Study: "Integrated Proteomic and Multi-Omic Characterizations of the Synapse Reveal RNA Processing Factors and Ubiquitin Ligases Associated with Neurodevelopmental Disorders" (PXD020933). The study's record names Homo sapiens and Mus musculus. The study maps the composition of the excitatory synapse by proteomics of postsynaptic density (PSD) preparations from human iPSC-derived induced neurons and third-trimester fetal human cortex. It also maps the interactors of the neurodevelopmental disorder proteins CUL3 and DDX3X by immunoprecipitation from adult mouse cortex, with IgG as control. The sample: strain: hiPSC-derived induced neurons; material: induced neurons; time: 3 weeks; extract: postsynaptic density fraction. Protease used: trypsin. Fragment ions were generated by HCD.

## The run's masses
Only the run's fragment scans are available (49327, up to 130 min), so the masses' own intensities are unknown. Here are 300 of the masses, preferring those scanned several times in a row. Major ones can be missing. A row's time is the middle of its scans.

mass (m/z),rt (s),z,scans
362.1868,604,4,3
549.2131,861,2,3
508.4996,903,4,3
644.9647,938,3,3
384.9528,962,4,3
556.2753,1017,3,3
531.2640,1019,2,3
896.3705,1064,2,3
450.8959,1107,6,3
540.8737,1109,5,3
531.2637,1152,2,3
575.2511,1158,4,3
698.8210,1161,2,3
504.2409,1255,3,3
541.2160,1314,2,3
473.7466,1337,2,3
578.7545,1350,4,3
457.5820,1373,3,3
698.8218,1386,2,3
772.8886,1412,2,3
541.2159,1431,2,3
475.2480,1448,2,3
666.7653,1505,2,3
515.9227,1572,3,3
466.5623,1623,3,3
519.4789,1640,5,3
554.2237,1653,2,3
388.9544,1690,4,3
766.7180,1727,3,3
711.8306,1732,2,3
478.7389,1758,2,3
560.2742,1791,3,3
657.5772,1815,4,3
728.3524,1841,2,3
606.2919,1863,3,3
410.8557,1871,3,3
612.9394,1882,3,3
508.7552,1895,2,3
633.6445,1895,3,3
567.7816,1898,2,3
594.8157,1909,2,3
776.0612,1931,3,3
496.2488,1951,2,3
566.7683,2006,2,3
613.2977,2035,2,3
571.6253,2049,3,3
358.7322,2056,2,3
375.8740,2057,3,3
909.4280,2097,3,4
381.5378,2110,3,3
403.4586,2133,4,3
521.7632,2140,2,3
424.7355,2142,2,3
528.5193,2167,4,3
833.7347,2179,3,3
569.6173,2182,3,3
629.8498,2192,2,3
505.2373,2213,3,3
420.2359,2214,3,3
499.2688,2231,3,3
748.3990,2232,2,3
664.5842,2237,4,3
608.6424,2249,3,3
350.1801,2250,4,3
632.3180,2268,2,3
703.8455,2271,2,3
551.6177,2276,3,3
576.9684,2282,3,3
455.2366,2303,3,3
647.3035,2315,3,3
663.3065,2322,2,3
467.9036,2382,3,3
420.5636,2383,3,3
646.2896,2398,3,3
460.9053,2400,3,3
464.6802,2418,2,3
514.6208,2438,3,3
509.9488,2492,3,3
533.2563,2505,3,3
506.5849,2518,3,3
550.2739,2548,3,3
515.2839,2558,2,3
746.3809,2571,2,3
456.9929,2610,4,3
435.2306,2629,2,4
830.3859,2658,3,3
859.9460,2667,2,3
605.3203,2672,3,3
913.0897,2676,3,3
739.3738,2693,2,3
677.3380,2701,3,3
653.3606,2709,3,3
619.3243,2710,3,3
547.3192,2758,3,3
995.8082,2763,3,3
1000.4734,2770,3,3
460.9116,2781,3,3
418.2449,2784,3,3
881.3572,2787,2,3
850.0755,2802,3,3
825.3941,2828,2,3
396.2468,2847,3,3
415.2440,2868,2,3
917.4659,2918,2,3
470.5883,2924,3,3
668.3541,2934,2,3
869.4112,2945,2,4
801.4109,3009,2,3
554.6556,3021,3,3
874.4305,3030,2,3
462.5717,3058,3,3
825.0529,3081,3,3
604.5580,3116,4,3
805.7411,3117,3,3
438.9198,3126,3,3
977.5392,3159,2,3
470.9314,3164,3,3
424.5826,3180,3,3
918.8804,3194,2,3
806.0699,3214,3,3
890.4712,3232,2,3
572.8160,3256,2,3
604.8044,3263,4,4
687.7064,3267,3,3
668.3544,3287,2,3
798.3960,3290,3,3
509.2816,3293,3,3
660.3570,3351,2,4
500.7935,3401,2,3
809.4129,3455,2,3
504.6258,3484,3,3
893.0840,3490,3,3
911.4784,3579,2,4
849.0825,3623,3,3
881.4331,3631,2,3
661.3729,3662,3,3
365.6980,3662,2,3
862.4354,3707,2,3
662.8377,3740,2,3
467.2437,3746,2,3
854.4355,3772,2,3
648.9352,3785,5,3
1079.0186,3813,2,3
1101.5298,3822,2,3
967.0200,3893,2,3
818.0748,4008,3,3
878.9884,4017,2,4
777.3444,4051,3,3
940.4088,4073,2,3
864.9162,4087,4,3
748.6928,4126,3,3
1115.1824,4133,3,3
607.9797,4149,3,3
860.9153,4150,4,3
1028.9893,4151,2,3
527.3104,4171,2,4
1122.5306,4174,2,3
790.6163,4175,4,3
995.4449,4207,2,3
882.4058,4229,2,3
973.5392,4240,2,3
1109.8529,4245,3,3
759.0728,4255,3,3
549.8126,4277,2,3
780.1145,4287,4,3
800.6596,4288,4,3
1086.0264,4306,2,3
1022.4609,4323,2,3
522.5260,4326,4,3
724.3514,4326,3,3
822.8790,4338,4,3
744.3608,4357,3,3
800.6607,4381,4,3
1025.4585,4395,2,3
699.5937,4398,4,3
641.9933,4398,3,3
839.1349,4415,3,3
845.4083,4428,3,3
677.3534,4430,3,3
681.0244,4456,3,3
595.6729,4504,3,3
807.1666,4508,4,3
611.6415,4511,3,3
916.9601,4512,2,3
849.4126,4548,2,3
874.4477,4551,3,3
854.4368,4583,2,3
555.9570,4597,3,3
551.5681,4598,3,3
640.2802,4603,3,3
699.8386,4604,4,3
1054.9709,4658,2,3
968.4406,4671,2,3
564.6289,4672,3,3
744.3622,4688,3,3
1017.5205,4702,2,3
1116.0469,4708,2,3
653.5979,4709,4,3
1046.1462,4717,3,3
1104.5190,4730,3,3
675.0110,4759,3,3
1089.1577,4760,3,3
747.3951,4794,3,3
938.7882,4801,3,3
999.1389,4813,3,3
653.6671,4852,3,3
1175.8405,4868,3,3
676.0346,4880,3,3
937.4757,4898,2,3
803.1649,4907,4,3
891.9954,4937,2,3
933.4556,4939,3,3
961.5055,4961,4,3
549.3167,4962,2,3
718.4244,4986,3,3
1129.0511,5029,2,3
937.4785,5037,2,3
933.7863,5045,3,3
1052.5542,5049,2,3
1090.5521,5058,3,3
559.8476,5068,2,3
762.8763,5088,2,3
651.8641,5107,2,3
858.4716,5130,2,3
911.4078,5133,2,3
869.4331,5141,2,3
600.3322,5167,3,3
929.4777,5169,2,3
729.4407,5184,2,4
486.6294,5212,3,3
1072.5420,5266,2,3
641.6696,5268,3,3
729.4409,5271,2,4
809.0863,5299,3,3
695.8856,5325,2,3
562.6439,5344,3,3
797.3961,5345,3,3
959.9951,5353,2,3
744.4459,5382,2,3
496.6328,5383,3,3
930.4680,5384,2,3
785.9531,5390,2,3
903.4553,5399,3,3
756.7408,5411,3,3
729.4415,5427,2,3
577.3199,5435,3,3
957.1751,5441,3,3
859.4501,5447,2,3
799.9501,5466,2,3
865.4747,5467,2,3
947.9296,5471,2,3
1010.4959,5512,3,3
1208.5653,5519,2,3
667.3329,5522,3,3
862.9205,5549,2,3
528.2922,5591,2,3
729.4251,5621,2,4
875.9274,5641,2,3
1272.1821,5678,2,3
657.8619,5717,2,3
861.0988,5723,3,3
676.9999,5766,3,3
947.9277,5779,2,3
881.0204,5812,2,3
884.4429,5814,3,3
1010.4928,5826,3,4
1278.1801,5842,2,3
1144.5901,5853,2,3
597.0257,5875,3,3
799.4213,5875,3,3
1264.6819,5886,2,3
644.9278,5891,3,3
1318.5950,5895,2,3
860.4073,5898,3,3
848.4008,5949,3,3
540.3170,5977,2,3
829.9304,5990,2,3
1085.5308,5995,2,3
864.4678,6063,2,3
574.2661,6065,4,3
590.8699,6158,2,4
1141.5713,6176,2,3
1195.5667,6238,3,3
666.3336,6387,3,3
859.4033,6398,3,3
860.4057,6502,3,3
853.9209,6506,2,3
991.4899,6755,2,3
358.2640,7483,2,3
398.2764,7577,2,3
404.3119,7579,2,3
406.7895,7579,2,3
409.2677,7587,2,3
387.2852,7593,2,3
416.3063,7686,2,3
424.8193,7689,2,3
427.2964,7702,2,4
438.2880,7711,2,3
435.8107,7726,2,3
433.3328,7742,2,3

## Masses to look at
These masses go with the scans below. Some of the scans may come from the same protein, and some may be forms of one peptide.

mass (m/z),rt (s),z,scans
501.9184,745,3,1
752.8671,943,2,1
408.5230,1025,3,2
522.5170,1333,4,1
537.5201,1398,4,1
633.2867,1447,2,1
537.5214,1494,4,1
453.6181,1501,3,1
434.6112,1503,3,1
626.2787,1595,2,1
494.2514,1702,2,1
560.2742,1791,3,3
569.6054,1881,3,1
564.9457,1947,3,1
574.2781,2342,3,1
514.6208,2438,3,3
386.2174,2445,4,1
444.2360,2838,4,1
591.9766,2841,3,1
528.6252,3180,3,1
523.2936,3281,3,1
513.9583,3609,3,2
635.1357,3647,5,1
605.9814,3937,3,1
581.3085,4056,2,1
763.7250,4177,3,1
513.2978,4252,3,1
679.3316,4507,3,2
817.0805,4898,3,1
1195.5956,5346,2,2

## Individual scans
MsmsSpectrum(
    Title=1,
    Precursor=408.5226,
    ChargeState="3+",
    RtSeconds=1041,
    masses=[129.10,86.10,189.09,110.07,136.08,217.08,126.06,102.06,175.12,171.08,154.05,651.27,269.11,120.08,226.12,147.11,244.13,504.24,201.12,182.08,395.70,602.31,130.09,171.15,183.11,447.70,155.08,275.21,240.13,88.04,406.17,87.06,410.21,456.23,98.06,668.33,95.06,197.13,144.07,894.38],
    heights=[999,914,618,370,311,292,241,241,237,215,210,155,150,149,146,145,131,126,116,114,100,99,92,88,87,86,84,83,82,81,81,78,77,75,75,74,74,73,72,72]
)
First choice: SELDKSSAHSY - very strong, 99%
From: Peripherin (PRPH, P41219)
Assigned peaks: y1+ at 182.08 | y2+ at 269.11 | y3+ at 406.17 | y6+ at 651.27 | y8+ at 894.38 | y8++ at 447.70 | y9++ at 504.24 | b2+ at 217.08 | a2+ at 189.09 | DK internal at 244.13 | imm. L/I at 86.10 | imm. D at 88.04 | imm. E at 102.06 | imm. H at 110.07 | imm. Y at 136.08

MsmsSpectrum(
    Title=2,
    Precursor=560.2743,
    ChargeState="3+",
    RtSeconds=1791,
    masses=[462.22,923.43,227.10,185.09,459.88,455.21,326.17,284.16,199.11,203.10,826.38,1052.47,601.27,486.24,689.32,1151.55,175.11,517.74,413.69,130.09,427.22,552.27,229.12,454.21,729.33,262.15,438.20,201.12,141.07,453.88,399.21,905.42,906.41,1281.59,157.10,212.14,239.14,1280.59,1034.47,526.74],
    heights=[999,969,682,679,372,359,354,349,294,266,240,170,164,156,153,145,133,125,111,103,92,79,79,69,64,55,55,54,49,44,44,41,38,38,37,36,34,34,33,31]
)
First choice: TTVPEVEPPQDSHSR - very strong, 99%
From: Peripherin (PRPH, P41219)
Assigned peaks: y2+ at 262.15 | y3+ at 399.21 | y4+ at 486.24 | y5+ at 601.27 | y6+ at 729.33 | y7+ at 826.38 | y7++ at 413.69 | y8+ at 923.43 | y8++ at 462.22 | y9+ at 1052.47 | y9++ at 526.74 | y10+ at 1151.55 | y12++ at 689.32 | y12+++ at 459.88 | b2+ at 203.10 | b12+ at 1280.59 | y8-H2O+ at 905.42 | y8-NH3+ at 906.41 | y9-H2O+ at 1034.47 | y9-H2O++ at 517.74 | b2-H2O+ at 185.09 | b3-H2O+ at 284.16 | a2+ at 175.11 | PE-CO internal at 199.11 | TV internal at 201.12 | PE internal at 227.10 | EV internal at 229.12 | VPE internal at 326.17 | TVPE internal at 427.22 | PPQD internal at 438.20 | PEVE internal at 455.21 | PEVEP internal at 552.27 | b12+ 13C at 1281.59

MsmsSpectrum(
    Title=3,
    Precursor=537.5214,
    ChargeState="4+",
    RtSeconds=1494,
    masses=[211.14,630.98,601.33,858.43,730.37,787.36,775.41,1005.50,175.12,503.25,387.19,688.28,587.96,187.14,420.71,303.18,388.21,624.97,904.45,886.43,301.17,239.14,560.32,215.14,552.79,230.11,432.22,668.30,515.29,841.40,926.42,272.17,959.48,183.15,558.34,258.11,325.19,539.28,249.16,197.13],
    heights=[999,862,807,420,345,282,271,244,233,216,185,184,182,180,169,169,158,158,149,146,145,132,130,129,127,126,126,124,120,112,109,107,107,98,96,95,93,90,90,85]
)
First choice: unidentified

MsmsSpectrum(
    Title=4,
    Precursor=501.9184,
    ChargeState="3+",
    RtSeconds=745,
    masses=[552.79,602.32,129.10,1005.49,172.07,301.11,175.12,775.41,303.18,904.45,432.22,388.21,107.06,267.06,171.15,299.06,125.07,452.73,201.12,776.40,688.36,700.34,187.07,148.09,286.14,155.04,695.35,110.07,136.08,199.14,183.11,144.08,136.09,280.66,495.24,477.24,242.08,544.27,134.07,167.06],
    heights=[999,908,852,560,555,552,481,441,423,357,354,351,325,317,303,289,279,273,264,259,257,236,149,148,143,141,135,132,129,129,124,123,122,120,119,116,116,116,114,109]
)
First choice: NGEVVTESQKEQR - very strong, 99%
From: Peripherin (PRPH, P41219)
Assigned peaks: y1+ at 175.12 | y2+ at 303.18 | y3+ at 432.22 | y4++ at 280.66 | y5+ at 688.36 | y6+ at 775.41 | y6++ at 388.21 | y7+ at 904.45 | y7++ at 452.73 | y8+ at 1005.49 | y9++ at 552.79 | y10++ at 602.32 | y12++ at 695.35 | b2+ at 172.07 | b3+ at 301.11 | y9-NH3++ at 544.27 | b2-NH3+ at 155.04 | a2+ at 144.08 | VV-CO internal at 171.15 | VT-H2O internal at 183.11 | GE internal at 187.07 | VV internal at 199.14 | VT internal at 201.12 | GEV internal at 286.14

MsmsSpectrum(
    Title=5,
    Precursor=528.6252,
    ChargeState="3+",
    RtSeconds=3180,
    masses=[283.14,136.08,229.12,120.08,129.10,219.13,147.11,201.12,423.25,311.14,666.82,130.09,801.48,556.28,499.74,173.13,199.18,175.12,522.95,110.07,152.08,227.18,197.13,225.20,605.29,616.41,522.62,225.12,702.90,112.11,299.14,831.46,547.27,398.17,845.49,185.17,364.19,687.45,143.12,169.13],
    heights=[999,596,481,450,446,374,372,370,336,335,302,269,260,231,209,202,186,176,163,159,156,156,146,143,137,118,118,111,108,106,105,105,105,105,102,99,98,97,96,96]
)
First choice: no reliable match

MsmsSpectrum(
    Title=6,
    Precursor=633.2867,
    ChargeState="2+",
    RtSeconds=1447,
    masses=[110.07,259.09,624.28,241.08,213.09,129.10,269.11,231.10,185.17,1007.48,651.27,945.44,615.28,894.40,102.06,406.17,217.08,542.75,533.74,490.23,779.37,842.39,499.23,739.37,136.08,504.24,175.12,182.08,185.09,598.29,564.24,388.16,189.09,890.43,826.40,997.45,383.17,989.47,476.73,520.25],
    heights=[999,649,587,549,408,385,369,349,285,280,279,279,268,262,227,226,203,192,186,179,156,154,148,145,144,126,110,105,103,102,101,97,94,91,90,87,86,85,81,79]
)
Compared with scan 1, the neutral mass is about 42.01 Da heavier. Recurring here: that scan's y1+, y2+, y3+, y6+, y8+ and y9++. Shifted by that mass: that scan's b2+ to 259.09.
First choice: [+42.0106]-SELDKSSAHSY - moderate, 75%
From: Peripherin (PRPH, P41219), if the peptide is right
Assigned peaks: y1+ at 182.08 | y2+ at 269.11 | y3+ at 406.17 | y5+ at 564.24 | y6+ at 651.27 | y7+ at 779.37 | y8+ at 894.40 | y9+ at 1007.48 | y9++ at 504.24 | b2+ at 259.09 | b9+ at 997.45 | b9++ at 499.23 | b10++ at 542.75 | y3-H2O+ at 388.16 | y9-H2O+ at 989.47 | b2-H2O+ at 241.08 | b8-H2O+ at 842.39 | b9-H2O++ at 490.23 | b10-H2O++ at 533.74 | a1+ at 102.06 | a2+ at 231.10 | prec-H2O++ at 624.28 | SSAH internal at 383.17 | imm. H at 110.07 | imm. Y at 136.08

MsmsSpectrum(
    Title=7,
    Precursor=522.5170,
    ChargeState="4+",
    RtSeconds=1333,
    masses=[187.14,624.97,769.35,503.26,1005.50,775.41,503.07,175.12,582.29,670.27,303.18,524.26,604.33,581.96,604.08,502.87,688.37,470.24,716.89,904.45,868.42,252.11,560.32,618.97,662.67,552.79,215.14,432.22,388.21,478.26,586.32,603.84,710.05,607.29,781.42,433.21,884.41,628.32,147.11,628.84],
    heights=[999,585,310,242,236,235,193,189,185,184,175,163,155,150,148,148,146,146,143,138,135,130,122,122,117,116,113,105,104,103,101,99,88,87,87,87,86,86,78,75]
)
Compared with scan 4, the neutral mass is about 583.31 Da heavier. Recurring here: that scan's y2+, y3+, y5+, y6+, y6++, y7+, y8+ and y9++. Shifted by that mass: that scan's b3+ to 884.41 (b8+ here).
First choice: TIETRN[-17.0265]GEVVTESQKEQR - moderate, 65%
From: Peripherin (PRPH, P41219), if the peptide is right
Assigned peaks: y1+ at 175.12 | y2+ at 303.18 | y3+ at 432.22 | y4+ at 560.32 | y5+ at 688.37 | y6+ at 775.41 | y6++ at 388.21 | y7+ at 904.45 | y8+ at 1005.50 | y8++ at 503.26 | y9++ at 552.79 | y15+++ at 581.96 | y16+++ at 624.97 | y17+++ at 662.67 | b2+ at 215.14 | b8+ at 884.41 | a2+ at 187.14 | y15+++ 13C at 582.29

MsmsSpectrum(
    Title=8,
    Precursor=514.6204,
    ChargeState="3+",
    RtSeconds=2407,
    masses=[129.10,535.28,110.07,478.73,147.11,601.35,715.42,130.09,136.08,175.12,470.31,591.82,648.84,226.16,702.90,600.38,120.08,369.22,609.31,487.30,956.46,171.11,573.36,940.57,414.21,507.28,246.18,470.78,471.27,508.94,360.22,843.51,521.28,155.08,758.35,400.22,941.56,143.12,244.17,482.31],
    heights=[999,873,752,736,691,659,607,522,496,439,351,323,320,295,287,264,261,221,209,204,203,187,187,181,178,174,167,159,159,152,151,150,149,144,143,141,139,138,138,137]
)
First choice: HLREYQELLNVK - very strong, 99%
From: Peripherin (PRPH, P41219)
Assigned peaks: y1+ at 147.11 | y2+ at 246.18 | y3+ at 360.22 | y11++ at 702.90 | b6++ at 414.21 | b7+ at 956.46 | b7++ at 478.73 | b8++ at 535.28 | b9++ at 591.82 | b10++ at 648.84 | y1-H2O+ at 129.10 | y1-NH3+ at 130.09 | prec-NH3+++ at 508.94 | imm. H at 110.07 | imm. Y at 136.08
Probably mixed in: RVTIMPKDIQLAR (3+), giving y1+ at 175.12 | b4+ at 470.31 | y4+ at 487.30 | y5+ at 600.38 | b5+ at 601.35 | y6+ at 715.42 | y7+ at 843.51

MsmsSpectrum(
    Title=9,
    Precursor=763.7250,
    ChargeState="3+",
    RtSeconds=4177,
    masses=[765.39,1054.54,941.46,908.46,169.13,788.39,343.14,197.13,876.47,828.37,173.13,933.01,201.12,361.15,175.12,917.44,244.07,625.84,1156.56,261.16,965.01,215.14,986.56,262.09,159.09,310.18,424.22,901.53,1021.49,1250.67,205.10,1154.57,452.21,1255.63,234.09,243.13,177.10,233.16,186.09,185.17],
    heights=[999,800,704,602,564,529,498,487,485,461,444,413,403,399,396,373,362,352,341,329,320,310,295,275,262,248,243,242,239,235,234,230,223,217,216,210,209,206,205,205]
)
First choice: C[+57.0215]TVIGGSGFLGQHM[+15.9949]VEQLLAR - weak, 60%
From: Sterol-4-alpha-carboxylate 3-dehydrogenase, decarboxylating (NSDHL, Q15738), if the peptide is right
Assigned peaks: y1+ at 175.12 | y17++ at 908.46 | y18++ at 965.01 | b2+ at 262.09 | b3+ at 361.15 | y17-CH4SO++ at 876.47 | y18-CH4SO++ at 933.01 | b2-H2O+ at 244.07 | b3-H2O+ at 343.14 | a2+ at 234.09

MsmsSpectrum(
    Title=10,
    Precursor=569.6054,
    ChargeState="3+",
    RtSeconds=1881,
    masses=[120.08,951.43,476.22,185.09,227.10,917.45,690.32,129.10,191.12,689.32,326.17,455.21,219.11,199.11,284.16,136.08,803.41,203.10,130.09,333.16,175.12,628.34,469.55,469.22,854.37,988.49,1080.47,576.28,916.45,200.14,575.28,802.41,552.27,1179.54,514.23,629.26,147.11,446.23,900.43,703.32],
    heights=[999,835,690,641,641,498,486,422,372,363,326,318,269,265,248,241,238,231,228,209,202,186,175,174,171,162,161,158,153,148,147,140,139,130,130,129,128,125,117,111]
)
First choice: TTVPEVEPPQDSHS[+27.9949]R - weak, 45% or TTVPEVEPPQDS[+27.9949]HSR - weak, 45%
From: Peripherin (PRPH, P41219)
Assigned peaks for the first candidate: y1+ at 175.12 | y4+ at 514.23 | y5+ at 629.26 | y7+ at 854.37 | y8+ at 951.43 | y8++ at 476.22 | y9+ at 1080.47 | y10+ at 1179.54 | y12++ at 703.32 | y12+++ at 469.22 | b2+ at 203.10 | b2-H2O+ at 185.09 | b3-H2O+ at 284.16 | VPE internal at 326.17 | PEVE internal at 455.21 | PEVEP internal at 552.27 | y12+++ 13C at 469.55

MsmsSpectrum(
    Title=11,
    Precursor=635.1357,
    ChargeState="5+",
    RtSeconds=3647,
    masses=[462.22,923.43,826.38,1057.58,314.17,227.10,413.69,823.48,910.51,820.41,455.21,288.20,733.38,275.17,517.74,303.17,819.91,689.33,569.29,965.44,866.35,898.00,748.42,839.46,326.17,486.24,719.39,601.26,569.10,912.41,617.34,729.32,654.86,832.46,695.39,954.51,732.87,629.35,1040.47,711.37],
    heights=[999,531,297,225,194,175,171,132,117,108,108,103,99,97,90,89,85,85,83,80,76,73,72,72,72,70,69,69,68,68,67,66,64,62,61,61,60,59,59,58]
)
Relative to scan 2, this peptide measures about 1492.84 Da heavier. The peaks in common include scan 2's y4+, y5+, y6+, y7+, y7++, y8+, y8++ and y12++.
First choice: ISVPVHSFASLNIKTTVPEVEPPQDSHSR - weak, 60%
From: Peripherin (PRPH, P41219), if the peptide is right
Assigned peaks: y4+ at 486.24 | y5+ at 601.26 | y6+ at 729.32 | y7+ at 826.38 | y7++ at 413.69 | y8+ at 923.43 | y8++ at 462.22 | y12++ at 689.33 | b17++ at 898.00 | y9-H2O++ at 517.74 | b16-H2O++ at 839.46 | PE internal at 227.10 | VPE internal at 326.17 | PEVE internal at 455.21

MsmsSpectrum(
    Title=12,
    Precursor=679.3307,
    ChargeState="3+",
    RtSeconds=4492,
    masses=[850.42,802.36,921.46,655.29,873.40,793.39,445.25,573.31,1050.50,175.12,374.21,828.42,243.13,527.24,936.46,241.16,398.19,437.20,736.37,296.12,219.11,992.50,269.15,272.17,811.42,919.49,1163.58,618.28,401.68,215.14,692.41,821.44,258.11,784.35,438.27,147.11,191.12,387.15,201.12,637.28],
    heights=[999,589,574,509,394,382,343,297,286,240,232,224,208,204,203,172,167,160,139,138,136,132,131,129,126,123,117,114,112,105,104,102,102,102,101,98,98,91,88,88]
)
First choice: [+26.0157]-ELEEQFALEAGGYQAGAAR - strong, 90%
From: Peripherin (PRPH, P41219)
Assigned peaks: y1+ at 175.12 | y4+ at 374.21 | y5+ at 445.25 | y6+ at 573.31 | y7+ at 736.37 | y8+ at 793.39 | y9+ at 850.42 | y10+ at 921.46 | y11+ at 1050.50 | y12+ at 1163.58 | b2+ at 269.15 | b3+ at 398.19 | b4+ at 527.24 | b5+ at 655.29 | b6+ at 802.36 | b7+ at 873.40 | b5-H2O+ at 637.28 | b6-H2O+ at 784.35 | a2+ at 241.16 | FA-CO internal at 191.12 | LE-CO internal at 215.14 | FA internal at 219.11 | LE internal at 243.13 | EQ internal at 258.11 | EEQ internal at 387.15

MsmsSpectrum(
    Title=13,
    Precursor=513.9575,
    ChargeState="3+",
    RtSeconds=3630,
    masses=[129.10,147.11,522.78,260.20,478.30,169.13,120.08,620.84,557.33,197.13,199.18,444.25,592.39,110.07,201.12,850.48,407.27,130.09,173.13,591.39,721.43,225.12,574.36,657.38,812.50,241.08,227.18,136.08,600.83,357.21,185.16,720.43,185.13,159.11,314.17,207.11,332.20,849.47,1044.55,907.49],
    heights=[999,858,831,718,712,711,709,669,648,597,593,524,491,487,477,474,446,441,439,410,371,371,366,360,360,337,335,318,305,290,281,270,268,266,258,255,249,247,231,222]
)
First choice: ISVPVHS[+27.9949]FASLNIK - moderate, 80%
From: Peripherin (PRPH, P41219), if the peptide is right
Assigned peaks: y1+ at 147.11 | y2+ at 260.20 | y5+ at 574.36 | y8+ at 907.49 | y9+ at 1044.55 | y9++ at 522.78 | y11++ at 620.84 | b2+ at 201.12 | y1-H2O+ at 129.10 | y1-NH3+ at 130.09 | y3-NH3+ at 357.21 | y5-NH3+ at 557.33 | b5-H2O+ at 478.30 | a2+ at 173.13 | VP-CO internal at 169.13 | VP internal at 197.13 | imm. H at 110.07 | imm. F at 120.08

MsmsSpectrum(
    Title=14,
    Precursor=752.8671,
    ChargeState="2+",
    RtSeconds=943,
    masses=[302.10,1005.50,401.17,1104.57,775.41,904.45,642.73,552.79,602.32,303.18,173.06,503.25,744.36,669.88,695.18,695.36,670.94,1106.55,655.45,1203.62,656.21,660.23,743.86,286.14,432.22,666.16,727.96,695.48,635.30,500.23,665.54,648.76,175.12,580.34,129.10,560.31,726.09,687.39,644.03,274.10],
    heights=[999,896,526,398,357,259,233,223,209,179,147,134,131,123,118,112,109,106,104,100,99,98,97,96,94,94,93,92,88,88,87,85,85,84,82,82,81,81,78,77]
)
Against scan 4, this peptide measures about 0.99 Da heavier. Shared peaks include scan 4's y2+, y3+, y6+, y7+, y8+, y9++, y10++ and y12++. Shifted by that mass: that scan's b2+ to 173.06, b3+ to 302.10.
First choice: N[+0.9840]GEVVTESQKEQR - very strong, 99%
From: Peripherin (PRPH, P41219)
Assigned peaks: y1+ at 175.12 | y2+ at 303.18 | y3+ at 432.22 | y4+ at 560.31 | y6+ at 775.41 | y7+ at 904.45 | y8+ at 1005.50 | y8++ at 503.25 | y9+ at 1104.57 | y9++ at 552.79 | y10+ at 1203.62 | y10++ at 602.32 | y12++ at 695.36 | b2+ at 173.06 | b3+ at 302.10 | b4+ at 401.17 | b5+ at 500.23 | a3+ at 274.10 | prec-H2O++ at 743.86 | prec-NH3++ at 744.36 | GEV internal at 286.14

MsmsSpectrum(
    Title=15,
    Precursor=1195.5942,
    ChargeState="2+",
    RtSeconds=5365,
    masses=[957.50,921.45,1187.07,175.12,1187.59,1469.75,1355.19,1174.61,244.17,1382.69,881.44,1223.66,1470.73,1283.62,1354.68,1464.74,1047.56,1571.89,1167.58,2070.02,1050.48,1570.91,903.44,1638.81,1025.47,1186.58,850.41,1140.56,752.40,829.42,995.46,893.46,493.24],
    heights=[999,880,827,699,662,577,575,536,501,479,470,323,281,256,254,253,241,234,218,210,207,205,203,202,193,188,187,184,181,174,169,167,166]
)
Against scan 12, the neutral mass is about 354.20 Da heavier. Shared peaks include that scan's y1+, y9+, y10+ and y11+. Moved by the same mass: scan 12's b3+ to 752.40 (b6+ here), b4+ to 881.44 (b7+ here).
First choice: [-17.0265]-QLRELEEQFALEAGGYQAGAAR - strong, 90%
From: Peripherin (PRPH, P41219)
Assigned peaks: y1+ at 175.12 | y9+ at 850.41 | y10+ at 921.45 | y11+ at 1050.48 | y16+ at 1638.81 | b6+ at 752.40 | b7+ at 881.44 | b12+ at 1469.75 | b4-NH3+ at 493.24 | prec-H2O++ at 1186.58 | prec-NH3++ at 1187.07

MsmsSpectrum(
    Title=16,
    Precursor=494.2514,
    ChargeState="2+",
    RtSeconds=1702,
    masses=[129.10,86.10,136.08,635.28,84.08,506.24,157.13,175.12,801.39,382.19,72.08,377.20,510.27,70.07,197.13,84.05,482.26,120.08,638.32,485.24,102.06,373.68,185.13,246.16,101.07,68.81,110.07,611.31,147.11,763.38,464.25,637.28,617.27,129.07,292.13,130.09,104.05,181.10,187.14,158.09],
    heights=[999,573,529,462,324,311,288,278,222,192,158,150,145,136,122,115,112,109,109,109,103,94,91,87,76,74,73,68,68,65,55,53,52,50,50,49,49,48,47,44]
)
First choice: [-17.0265]-QLKEEMAR - very strong, 99%
From: Peripherin (PRPH, P41219)
Assigned peaks: y1+ at 175.12 | y2+ at 246.16 | y3+ at 377.20 | y4+ at 506.24 | y5+ at 635.28 | y6+ at 763.38 | y6++ at 382.19 | b4+ at 482.26 | b5+ at 611.31 | y1-NH3+ at 158.09 | y5-H2O+ at 617.27 | y6-NH3++ at 373.68 | b4-H2O+ at 464.25 | a1+ at 84.05 | a2+ at 197.13 | prec-H2O++ at 485.24 | imm. K-NH3 at 84.08 | imm. L/I at 86.10 | imm. Q at 101.07 | imm. E at 102.06 | imm. M at 104.05

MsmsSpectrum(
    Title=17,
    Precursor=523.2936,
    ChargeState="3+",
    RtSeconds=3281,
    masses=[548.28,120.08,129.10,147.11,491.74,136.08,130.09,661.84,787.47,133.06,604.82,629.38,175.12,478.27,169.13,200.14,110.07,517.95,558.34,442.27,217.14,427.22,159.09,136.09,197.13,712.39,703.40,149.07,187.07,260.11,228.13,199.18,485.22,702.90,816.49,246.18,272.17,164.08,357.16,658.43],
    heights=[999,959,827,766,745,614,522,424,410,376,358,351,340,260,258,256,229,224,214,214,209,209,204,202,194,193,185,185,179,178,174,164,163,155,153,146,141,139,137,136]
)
Relative to scan 8, this peptide measures about 26.02 Da heavier. The peaks in common include scan 8's y1+, y2+ and y11++. Shifted by that mass, divided by the ion's charge: that scan's b6++ to 427.22, b7++ to 491.74, b8++ to 548.28, b9++ to 604.82, b10++ to 661.84.
First choice: [+26.0157]-HLREYQELLNVK - moderate, 75%
From: Peripherin (PRPH, P41219), if the peptide is right
Assigned peaks: y1+ at 147.11 | y2+ at 246.18 | y11++ at 702.90 | b1+ at 164.08 | b3++ at 217.14 | b6++ at 427.22 | b7++ at 491.74 | b8++ at 548.28 | b9++ at 604.82 | b10++ at 661.84 | y1-H2O+ at 129.10 | y1-NH3+ at 130.09 | a1+ at 136.09 | LN-CO internal at 200.14 | LN internal at 228.13 | imm. H at 110.07 | imm. Y at 136.08 | y11++ 13C at 703.40

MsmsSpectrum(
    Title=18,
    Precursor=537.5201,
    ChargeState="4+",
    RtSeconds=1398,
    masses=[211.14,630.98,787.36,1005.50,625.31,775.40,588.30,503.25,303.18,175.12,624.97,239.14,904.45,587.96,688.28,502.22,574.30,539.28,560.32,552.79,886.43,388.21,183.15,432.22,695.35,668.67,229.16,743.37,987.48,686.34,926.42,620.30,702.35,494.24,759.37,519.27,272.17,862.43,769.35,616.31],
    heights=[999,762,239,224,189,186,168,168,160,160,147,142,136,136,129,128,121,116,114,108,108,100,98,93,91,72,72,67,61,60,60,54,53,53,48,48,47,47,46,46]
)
Compared with scan 4, the neutral mass is about 643.32 Da heavier. Recurring here: that scan's y2+, y3+, y6+, y6++, y7+, y8+, y9++ and y12++.
First choice: [+43.0058]-TIETRNGEVVTESQKEQR - strong, 85%
From: Peripherin (PRPH, P41219)
Assigned peaks: y1+ at 175.12 | y2+ at 303.18 | y3+ at 432.22 | y4+ at 560.32 | y6+ at 775.40 | y6++ at 388.21 | y7+ at 904.45 | y8+ at 1005.50 | y8++ at 503.25 | y9++ at 552.79 | y12++ at 695.35 | y8-H2O+ at 987.48 | y8-H2O++ at 494.24 | y13-H2O++ at 743.37

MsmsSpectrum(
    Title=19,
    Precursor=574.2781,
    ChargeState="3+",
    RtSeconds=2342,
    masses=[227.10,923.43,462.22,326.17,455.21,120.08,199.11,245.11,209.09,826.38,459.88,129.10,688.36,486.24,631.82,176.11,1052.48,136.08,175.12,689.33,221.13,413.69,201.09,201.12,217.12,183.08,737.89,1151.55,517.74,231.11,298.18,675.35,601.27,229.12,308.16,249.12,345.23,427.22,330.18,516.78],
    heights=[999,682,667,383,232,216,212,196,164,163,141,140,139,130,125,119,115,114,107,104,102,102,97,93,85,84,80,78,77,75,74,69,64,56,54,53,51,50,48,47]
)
Against scan 2, the neutral mass is about 42.01 Da heavier. Recurring here: scan 2's y7+, y7++, y8+, y8++, y9+, y10+, y12++ and y12+++. Moved by the same mass: scan 2's b2+ to 245.11.
First choice: [+42.0106]-TTVPEVEPPQDSHSR - strong, 85%
From: Peripherin (PRPH, P41219)
Assigned peaks: y1+ at 175.12 | y4+ at 486.24 | y5+ at 601.27 | y7+ at 826.38 | y7++ at 413.69 | y8+ at 923.43 | y8++ at 462.22 | y9+ at 1052.48 | y10+ at 1151.55 | y12++ at 689.33 | y12+++ at 459.88 | b2+ at 245.11 | y9-H2O++ at 517.74 | b2-H2O+ at 227.10 | b3-H2O+ at 326.17 | a2+ at 217.12 | TV internal at 201.12 | EV internal at 229.12 | TVP internal at 298.18 | TVPE internal at 427.22 | PEVE internal at 455.21

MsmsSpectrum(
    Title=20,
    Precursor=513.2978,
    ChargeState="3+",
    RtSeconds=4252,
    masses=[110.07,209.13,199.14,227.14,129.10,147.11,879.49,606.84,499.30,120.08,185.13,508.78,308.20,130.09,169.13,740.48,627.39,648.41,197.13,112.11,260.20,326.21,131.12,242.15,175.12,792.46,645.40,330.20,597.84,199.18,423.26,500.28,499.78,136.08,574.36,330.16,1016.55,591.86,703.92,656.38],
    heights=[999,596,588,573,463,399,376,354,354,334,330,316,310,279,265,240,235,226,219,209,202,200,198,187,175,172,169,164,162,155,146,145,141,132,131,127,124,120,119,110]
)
First choice: [+26.0157]-ISVPVHSFASLNIK - strong, 85%
From: Peripherin (PRPH, P41219)
Assigned peaks: y1+ at 147.11 | y2+ at 260.20 | y5+ at 574.36 | y6+ at 645.40 | y7+ at 792.46 | y8+ at 879.49 | y9+ at 1016.55 | y9++ at 508.78 | y11++ at 606.84 | y12++ at 656.38 | b2+ at 227.14 | b3+ at 326.21 | b4+ at 423.26 | b6++ at 330.20 | y1-H2O+ at 129.10 | y1-NH3+ at 130.09 | y9-H2O++ at 499.78 | y11-H2O++ at 597.84 | b2-H2O+ at 209.13 | b3-H2O+ at 308.20 | a1+ at 112.11 | a2+ at 199.14 | VP-CO internal at 169.13 | VP internal at 197.13 | imm. H at 110.07 | imm. F at 120.08 | y9-H2O++ 13C at 500.28

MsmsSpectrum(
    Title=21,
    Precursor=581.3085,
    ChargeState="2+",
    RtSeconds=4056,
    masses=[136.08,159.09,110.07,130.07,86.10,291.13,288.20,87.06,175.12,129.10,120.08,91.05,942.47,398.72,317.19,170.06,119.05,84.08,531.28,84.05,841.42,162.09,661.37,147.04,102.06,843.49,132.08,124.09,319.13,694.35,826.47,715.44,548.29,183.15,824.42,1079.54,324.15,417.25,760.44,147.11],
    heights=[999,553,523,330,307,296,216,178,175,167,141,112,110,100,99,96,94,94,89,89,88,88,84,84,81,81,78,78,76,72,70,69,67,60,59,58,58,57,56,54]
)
First choice: [+26.0157]-EYQELLNVK - very weak, 35%
From: Peripherin (PRPH, P41219), if the peptide is right
Assigned peaks: y1+ at 147.11 | y6+ at 715.44 | y7+ at 843.49 | b2+ at 319.13 | y1-H2O+ at 129.10 | y7-NH3+ at 826.47 | a2+ at 291.13 | imm. E-H2O at 84.05 | imm. K-NH3 at 84.08 | imm. L/I at 86.10 | imm. N at 87.06 | imm. E at 102.06 | imm. Y at 136.08

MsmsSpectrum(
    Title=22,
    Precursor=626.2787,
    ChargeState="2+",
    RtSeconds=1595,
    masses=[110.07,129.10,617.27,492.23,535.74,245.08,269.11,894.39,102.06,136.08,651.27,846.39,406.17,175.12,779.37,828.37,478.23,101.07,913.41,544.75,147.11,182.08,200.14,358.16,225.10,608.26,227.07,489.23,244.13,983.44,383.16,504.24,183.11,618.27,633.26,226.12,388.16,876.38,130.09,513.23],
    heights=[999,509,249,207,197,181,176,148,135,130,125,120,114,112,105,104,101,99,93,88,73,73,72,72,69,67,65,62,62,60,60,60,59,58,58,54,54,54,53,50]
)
Against scan 1, the neutral mass is about 28.00 Da heavier. Recurring here: scan 1's y1+, y2+, y3+, y6+, y8+ and y9++. Moved by the same mass: scan 1's b2+ to 245.08.
First choice: [+27.9949]-SELDKSSAHSY - moderate, 75% or S[+27.9949]ELDKSSAHSY - very weak, 15%
From: Peripherin (PRPH, P41219)
Assigned peaks for the first candidate: y1+ at 182.08 | y2+ at 269.11 | y3+ at 406.17 | y6+ at 651.27 | y7+ at 779.37 | y8+ at 894.39 | y9++ at 504.24 | b2+ at 245.08 | b3+ at 358.16 | b8+ at 846.39 | b9+ at 983.44 | b9++ at 492.23 | b10++ at 535.74 | y3-H2O+ at 388.16 | y6-H2O+ at 633.26 | y8-H2O+ at 876.38 | b2-H2O+ at 227.07 | b8-H2O+ at 828.37 | prec-H2O++ at 617.27 | HS internal at 225.10 | DK internal at 244.13 | SSAH internal at 383.16 | imm. E at 102.06 | imm. H at 110.07 | imm. Y at 136.08

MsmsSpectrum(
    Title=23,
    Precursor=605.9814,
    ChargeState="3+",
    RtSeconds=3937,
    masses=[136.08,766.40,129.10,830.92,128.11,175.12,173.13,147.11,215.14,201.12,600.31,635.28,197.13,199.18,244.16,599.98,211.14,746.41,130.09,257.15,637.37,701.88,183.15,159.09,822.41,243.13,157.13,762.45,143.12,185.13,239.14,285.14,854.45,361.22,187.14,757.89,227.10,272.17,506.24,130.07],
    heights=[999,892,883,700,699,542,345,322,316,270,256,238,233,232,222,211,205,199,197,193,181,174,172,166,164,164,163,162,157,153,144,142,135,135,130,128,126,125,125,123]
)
Relative to scan 16, this peptide measures about 828.43 Da heavier. The peaks in common include scan 16's y1+, y4+ and y5+.
First choice: [+42.0106]-LEEELRQLKEEMAR - strong, 85%
From: Peripherin (PRPH, P41219)
Assigned peaks: y1+ at 175.12 | y4+ at 506.24 | y5+ at 635.28 | y10++ at 637.37 | y11++ at 701.88 | y12++ at 766.40 | y13++ at 830.92 | b2+ at 285.14 | y12-NH3++ at 757.89 | y13-NH3++ at 822.41 | a1+ at 128.11 | a2+ at 257.15 | prec-H2O+++ at 599.98 | prec-NH3+++ at 600.31 | EL-CO internal at 215.14 | EL internal at 243.13

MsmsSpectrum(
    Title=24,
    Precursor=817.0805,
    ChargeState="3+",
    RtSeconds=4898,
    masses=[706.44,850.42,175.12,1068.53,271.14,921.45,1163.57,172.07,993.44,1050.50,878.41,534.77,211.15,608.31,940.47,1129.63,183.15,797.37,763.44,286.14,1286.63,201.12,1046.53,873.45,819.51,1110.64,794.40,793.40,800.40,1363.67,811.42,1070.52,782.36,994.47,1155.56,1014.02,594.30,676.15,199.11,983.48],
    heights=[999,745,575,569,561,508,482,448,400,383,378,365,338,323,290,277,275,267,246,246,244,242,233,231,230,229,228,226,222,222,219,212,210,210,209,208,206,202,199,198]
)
First choice: none found

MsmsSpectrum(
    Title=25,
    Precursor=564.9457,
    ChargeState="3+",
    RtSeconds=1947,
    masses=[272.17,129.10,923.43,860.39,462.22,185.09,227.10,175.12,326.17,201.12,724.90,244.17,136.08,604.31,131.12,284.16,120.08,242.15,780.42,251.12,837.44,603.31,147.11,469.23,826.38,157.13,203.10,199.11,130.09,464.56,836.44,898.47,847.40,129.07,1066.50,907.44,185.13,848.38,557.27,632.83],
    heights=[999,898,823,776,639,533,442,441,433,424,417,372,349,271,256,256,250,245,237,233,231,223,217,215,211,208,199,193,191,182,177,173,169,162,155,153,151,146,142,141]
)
First choice: TTVPEVE[+14.0157]PPQDSHSR - very weak, 35%
From: Peripherin (PRPH, P41219), if the peptide is right
Assigned peaks: y1+ at 175.12 | y7+ at 826.38 | y8+ at 923.43 | y8++ at 462.22 | y9+ at 1066.50 | y12+++ at 464.56 | b2+ at 203.10 | b2-H2O+ at 185.09 | b3-H2O+ at 284.16 | VPE internal at 326.17 | PEVE[+14.0157] internal at 469.23

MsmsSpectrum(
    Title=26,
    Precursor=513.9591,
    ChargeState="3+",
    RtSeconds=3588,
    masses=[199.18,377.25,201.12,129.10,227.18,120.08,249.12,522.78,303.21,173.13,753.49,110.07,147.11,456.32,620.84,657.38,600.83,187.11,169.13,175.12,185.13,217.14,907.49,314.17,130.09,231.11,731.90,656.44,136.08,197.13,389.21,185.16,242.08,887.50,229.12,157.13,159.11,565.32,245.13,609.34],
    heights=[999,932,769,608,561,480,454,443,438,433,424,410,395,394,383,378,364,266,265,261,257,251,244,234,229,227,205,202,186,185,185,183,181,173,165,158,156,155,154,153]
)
First choice: ISVPVHSFAS[+27.9949]LNIK - very weak, 20% or ISVPVHS[+27.9949]FASLNIK - very weak, 20%
From: Peripherin (PRPH, P41219), if the peptide is right
Assigned peaks for the first candidate: y1+ at 147.11 | y8+ at 907.49 | y9++ at 522.78 | y11++ at 620.84 | b2+ at 201.12 | y1-H2O+ at 129.10 | y1-NH3+ at 130.09 | a2+ at 173.13 | imm. H at 110.07 | imm. F at 120.08

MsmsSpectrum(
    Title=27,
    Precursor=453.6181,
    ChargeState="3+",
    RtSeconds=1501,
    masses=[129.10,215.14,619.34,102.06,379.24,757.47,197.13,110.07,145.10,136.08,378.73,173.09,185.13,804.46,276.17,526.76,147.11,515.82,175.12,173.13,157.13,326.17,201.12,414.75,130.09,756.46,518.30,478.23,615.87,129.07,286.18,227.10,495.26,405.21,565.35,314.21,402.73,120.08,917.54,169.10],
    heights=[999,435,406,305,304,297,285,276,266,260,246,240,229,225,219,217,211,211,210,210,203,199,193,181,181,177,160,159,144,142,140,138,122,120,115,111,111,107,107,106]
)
First choice: KTVLIK[+57.0215]TIETR - strong, 90%
From: Peripherin (PRPH, P41219)
Assigned peaks: y1+ at 175.12 | y2+ at 276.17 | y3+ at 405.21 | y4+ at 518.30 | y5+ at 619.34 | y6+ at 804.46 | y6++ at 402.73 | y7+ at 917.54 | y8++ at 515.82 | y9++ at 565.35 | y10++ at 615.87 | TVL internal at 314.21 | imm. E at 102.06

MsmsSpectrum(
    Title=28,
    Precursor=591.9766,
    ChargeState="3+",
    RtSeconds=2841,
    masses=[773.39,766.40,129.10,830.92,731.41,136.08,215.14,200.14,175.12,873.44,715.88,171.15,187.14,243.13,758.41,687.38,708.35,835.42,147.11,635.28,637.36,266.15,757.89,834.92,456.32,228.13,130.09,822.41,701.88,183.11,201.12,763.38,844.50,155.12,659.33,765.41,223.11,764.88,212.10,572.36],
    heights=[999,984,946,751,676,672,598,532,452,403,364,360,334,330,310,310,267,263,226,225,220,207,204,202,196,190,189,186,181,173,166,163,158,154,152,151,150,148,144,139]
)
Against scan 23, the neutral mass is about 42.01 Da lighter. The peaks in common include scan 23's y1+, y10++, y11++, y12++ and y13++. Moved by the same mass: scan 23's b2+ to 243.13.
First choice: LEEELRQLKEEMAR - very strong, 99%
From: Peripherin (PRPH, P41219)
Assigned peaks: y1+ at 175.12 | y6+ at 763.38 | y10++ at 637.36 | y11++ at 701.88 | y12++ at 766.40 | y13++ at 830.92 | b2+ at 243.13 | b12++ at 764.88 | y12-NH3++ at 757.89 | y13-NH3++ at 822.41 | a2+ at 215.14

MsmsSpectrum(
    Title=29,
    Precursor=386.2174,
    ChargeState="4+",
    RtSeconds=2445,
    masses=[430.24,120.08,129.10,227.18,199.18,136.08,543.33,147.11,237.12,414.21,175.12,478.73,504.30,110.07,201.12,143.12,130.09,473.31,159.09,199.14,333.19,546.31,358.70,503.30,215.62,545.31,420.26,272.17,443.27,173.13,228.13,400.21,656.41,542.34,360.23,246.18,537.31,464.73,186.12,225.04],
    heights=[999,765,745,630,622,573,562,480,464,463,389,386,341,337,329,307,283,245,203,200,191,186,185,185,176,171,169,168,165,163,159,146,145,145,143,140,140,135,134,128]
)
The same neutral mass as scan 8, in a different charge state. Recurring here: scan 8's b6++, b7++, y1+, y2+ and y3+.
First choice: HLREYQELLNVK - very strong, 99%
From: Peripherin (PRPH, P41219)
Assigned peaks: y1+ at 147.11 | y2+ at 246.18 | y3+ at 360.23 | y4+ at 473.31 | b6++ at 414.21 | b7++ at 478.73 | y1-H2O+ at 129.10 | y1-NH3+ at 130.09 | imm. H at 110.07 | imm. Y at 136.08

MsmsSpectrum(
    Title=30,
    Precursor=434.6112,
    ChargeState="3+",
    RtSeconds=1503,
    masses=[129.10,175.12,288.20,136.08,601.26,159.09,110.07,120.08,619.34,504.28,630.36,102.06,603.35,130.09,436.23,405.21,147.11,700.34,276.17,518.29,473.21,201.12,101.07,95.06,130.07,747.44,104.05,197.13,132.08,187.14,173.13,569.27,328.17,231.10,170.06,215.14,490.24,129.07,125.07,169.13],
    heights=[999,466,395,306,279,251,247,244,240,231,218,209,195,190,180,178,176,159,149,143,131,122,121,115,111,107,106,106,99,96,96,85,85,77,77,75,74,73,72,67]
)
Relative to scan 27, the neutral mass is about 57.02 Da lighter. Recurring here: that scan's y1+, y2+, y3+, y4+ and y5+. Moved by the same mass: that scan's y6+ to 747.44.
First choice: KTVLIKTIETR - very strong, 99%
From: Peripherin (PRPH, P41219)
Assigned peaks: y1+ at 175.12 | y2+ at 276.17 | y3+ at 405.21 | y4+ at 518.29 | y5+ at 619.34 | y6+ at 747.44 | imm. E at 102.06
Probably mixed in: SRNDQVVTDLR (3+), giving y2+ at 288.20 | b4+ at 473.21 | y4+ at 504.28 | y5+ at 603.35 | b6+ at 700.34

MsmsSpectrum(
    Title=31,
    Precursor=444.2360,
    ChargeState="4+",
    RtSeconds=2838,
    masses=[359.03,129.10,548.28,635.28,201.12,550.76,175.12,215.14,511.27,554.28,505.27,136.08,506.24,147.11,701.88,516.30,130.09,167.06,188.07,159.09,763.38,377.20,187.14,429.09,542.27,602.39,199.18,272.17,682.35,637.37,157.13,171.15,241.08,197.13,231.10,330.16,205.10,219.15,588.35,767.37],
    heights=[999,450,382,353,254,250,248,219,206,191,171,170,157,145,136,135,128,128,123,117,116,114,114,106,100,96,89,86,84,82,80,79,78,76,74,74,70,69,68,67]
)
The same neutral mass as scan 28, at another charge and at about the same time. The peaks in common include that scan's y1+, y6+ and y11++.
First choice: LEEELRQLKEEMAR - very strong, 99%
From: Peripherin (PRPH, P41219)
Assigned peaks: y1+ at 175.12 | y3+ at 377.20 | y4+ at 506.24 | y5+ at 635.28 | y6+ at 763.38 | y11++ at 701.88 | y12+++ at 511.27 | y13+++ at 554.28 | a2+ at 215.14

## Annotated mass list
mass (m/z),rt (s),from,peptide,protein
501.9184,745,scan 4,NGEVVTESQKEQR,PRPH
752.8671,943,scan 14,N[+0.9840]GEVVTESQKEQR,PRPH
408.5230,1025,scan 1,SELDKSSAHSY,PRPH
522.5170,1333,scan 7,TIETRN[-17.0265]GEVVTESQKEQR (uncertain),"PRPH, if the peptide is right"
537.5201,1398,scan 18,[+43.0058]-TIETRNGEVVTESQKEQR,PRPH
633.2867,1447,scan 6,[+42.0106]-SELDKSSAHSY (uncertain),"PRPH, if the peptide is right"
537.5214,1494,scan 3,not assigned,-
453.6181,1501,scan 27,KTVLIK[+57.0215]TIETR,PRPH
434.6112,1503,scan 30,KTVLIKTIETR,PRPH
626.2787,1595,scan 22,[+27.9949]-SELDKSSAHSY (site uncertain),PRPH
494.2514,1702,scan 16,[-17.0265]-QLKEEMAR,PRPH
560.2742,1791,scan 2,TTVPEVEPPQDSHSR,PRPH
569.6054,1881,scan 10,TTVPEVEPPQDSHS[+27.9949]R (site uncertain),PRPH
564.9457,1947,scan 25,TTVPEVE[+14.0157]PPQDSHSR (only a guess),"PRPH, if the peptide is right"
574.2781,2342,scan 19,[+42.0106]-TTVPEVEPPQDSHSR,PRPH
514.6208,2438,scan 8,HLREYQELLNVK,PRPH
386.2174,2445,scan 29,HLREYQELLNVK,PRPH
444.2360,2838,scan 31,LEEELRQLKEEMAR,PRPH
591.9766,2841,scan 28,LEEELRQLKEEMAR,PRPH
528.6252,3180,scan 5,not assigned,-
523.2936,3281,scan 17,[+26.0157]-HLREYQELLNVK (uncertain),"PRPH, if the peptide is right"
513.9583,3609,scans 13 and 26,ISVPVHS[+27.9949]FASLNIK (uncertain),"PRPH, if the peptide is right"
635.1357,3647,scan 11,ISVPVHSFASLNIKTTVPEVEPPQDSHSR (uncertain),"PRPH, if the peptide is right"
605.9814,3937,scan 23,[+42.0106]-LEEELRQLKEEMAR,PRPH
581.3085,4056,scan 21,[+26.0157]-EYQELLNVK (only a guess),"PRPH, if the peptide is right"
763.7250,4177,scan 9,C[+57.0215]TVIGGSGFLGQHM[+15.9949]VEQLLAR (uncertain),"NSDHL, if the peptide is right"
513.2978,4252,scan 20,[+26.0157]-ISVPVHSFASLNIK,PRPH
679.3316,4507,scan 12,[+26.0157]-ELEEQFALEAGGYQAGAAR,PRPH
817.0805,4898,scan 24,not assigned,-
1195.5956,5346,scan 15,[-17.0265]-QLRELEEQFALEAGGYQAGAAR,PRPH

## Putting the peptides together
- Scans 1, 2, 4, 8, 10, 12, 14, 15, 16, 18, 19, 20, 22, 23, 27, 28, 29, 30 and 31: 11 peptides of Peripherin (PRPH, P41219). These scans cover residues 339-386 and 407-470 of its 470 residues. Scans 6, 7, 11, 13, 17, 21, 25 and 26 may belong here too.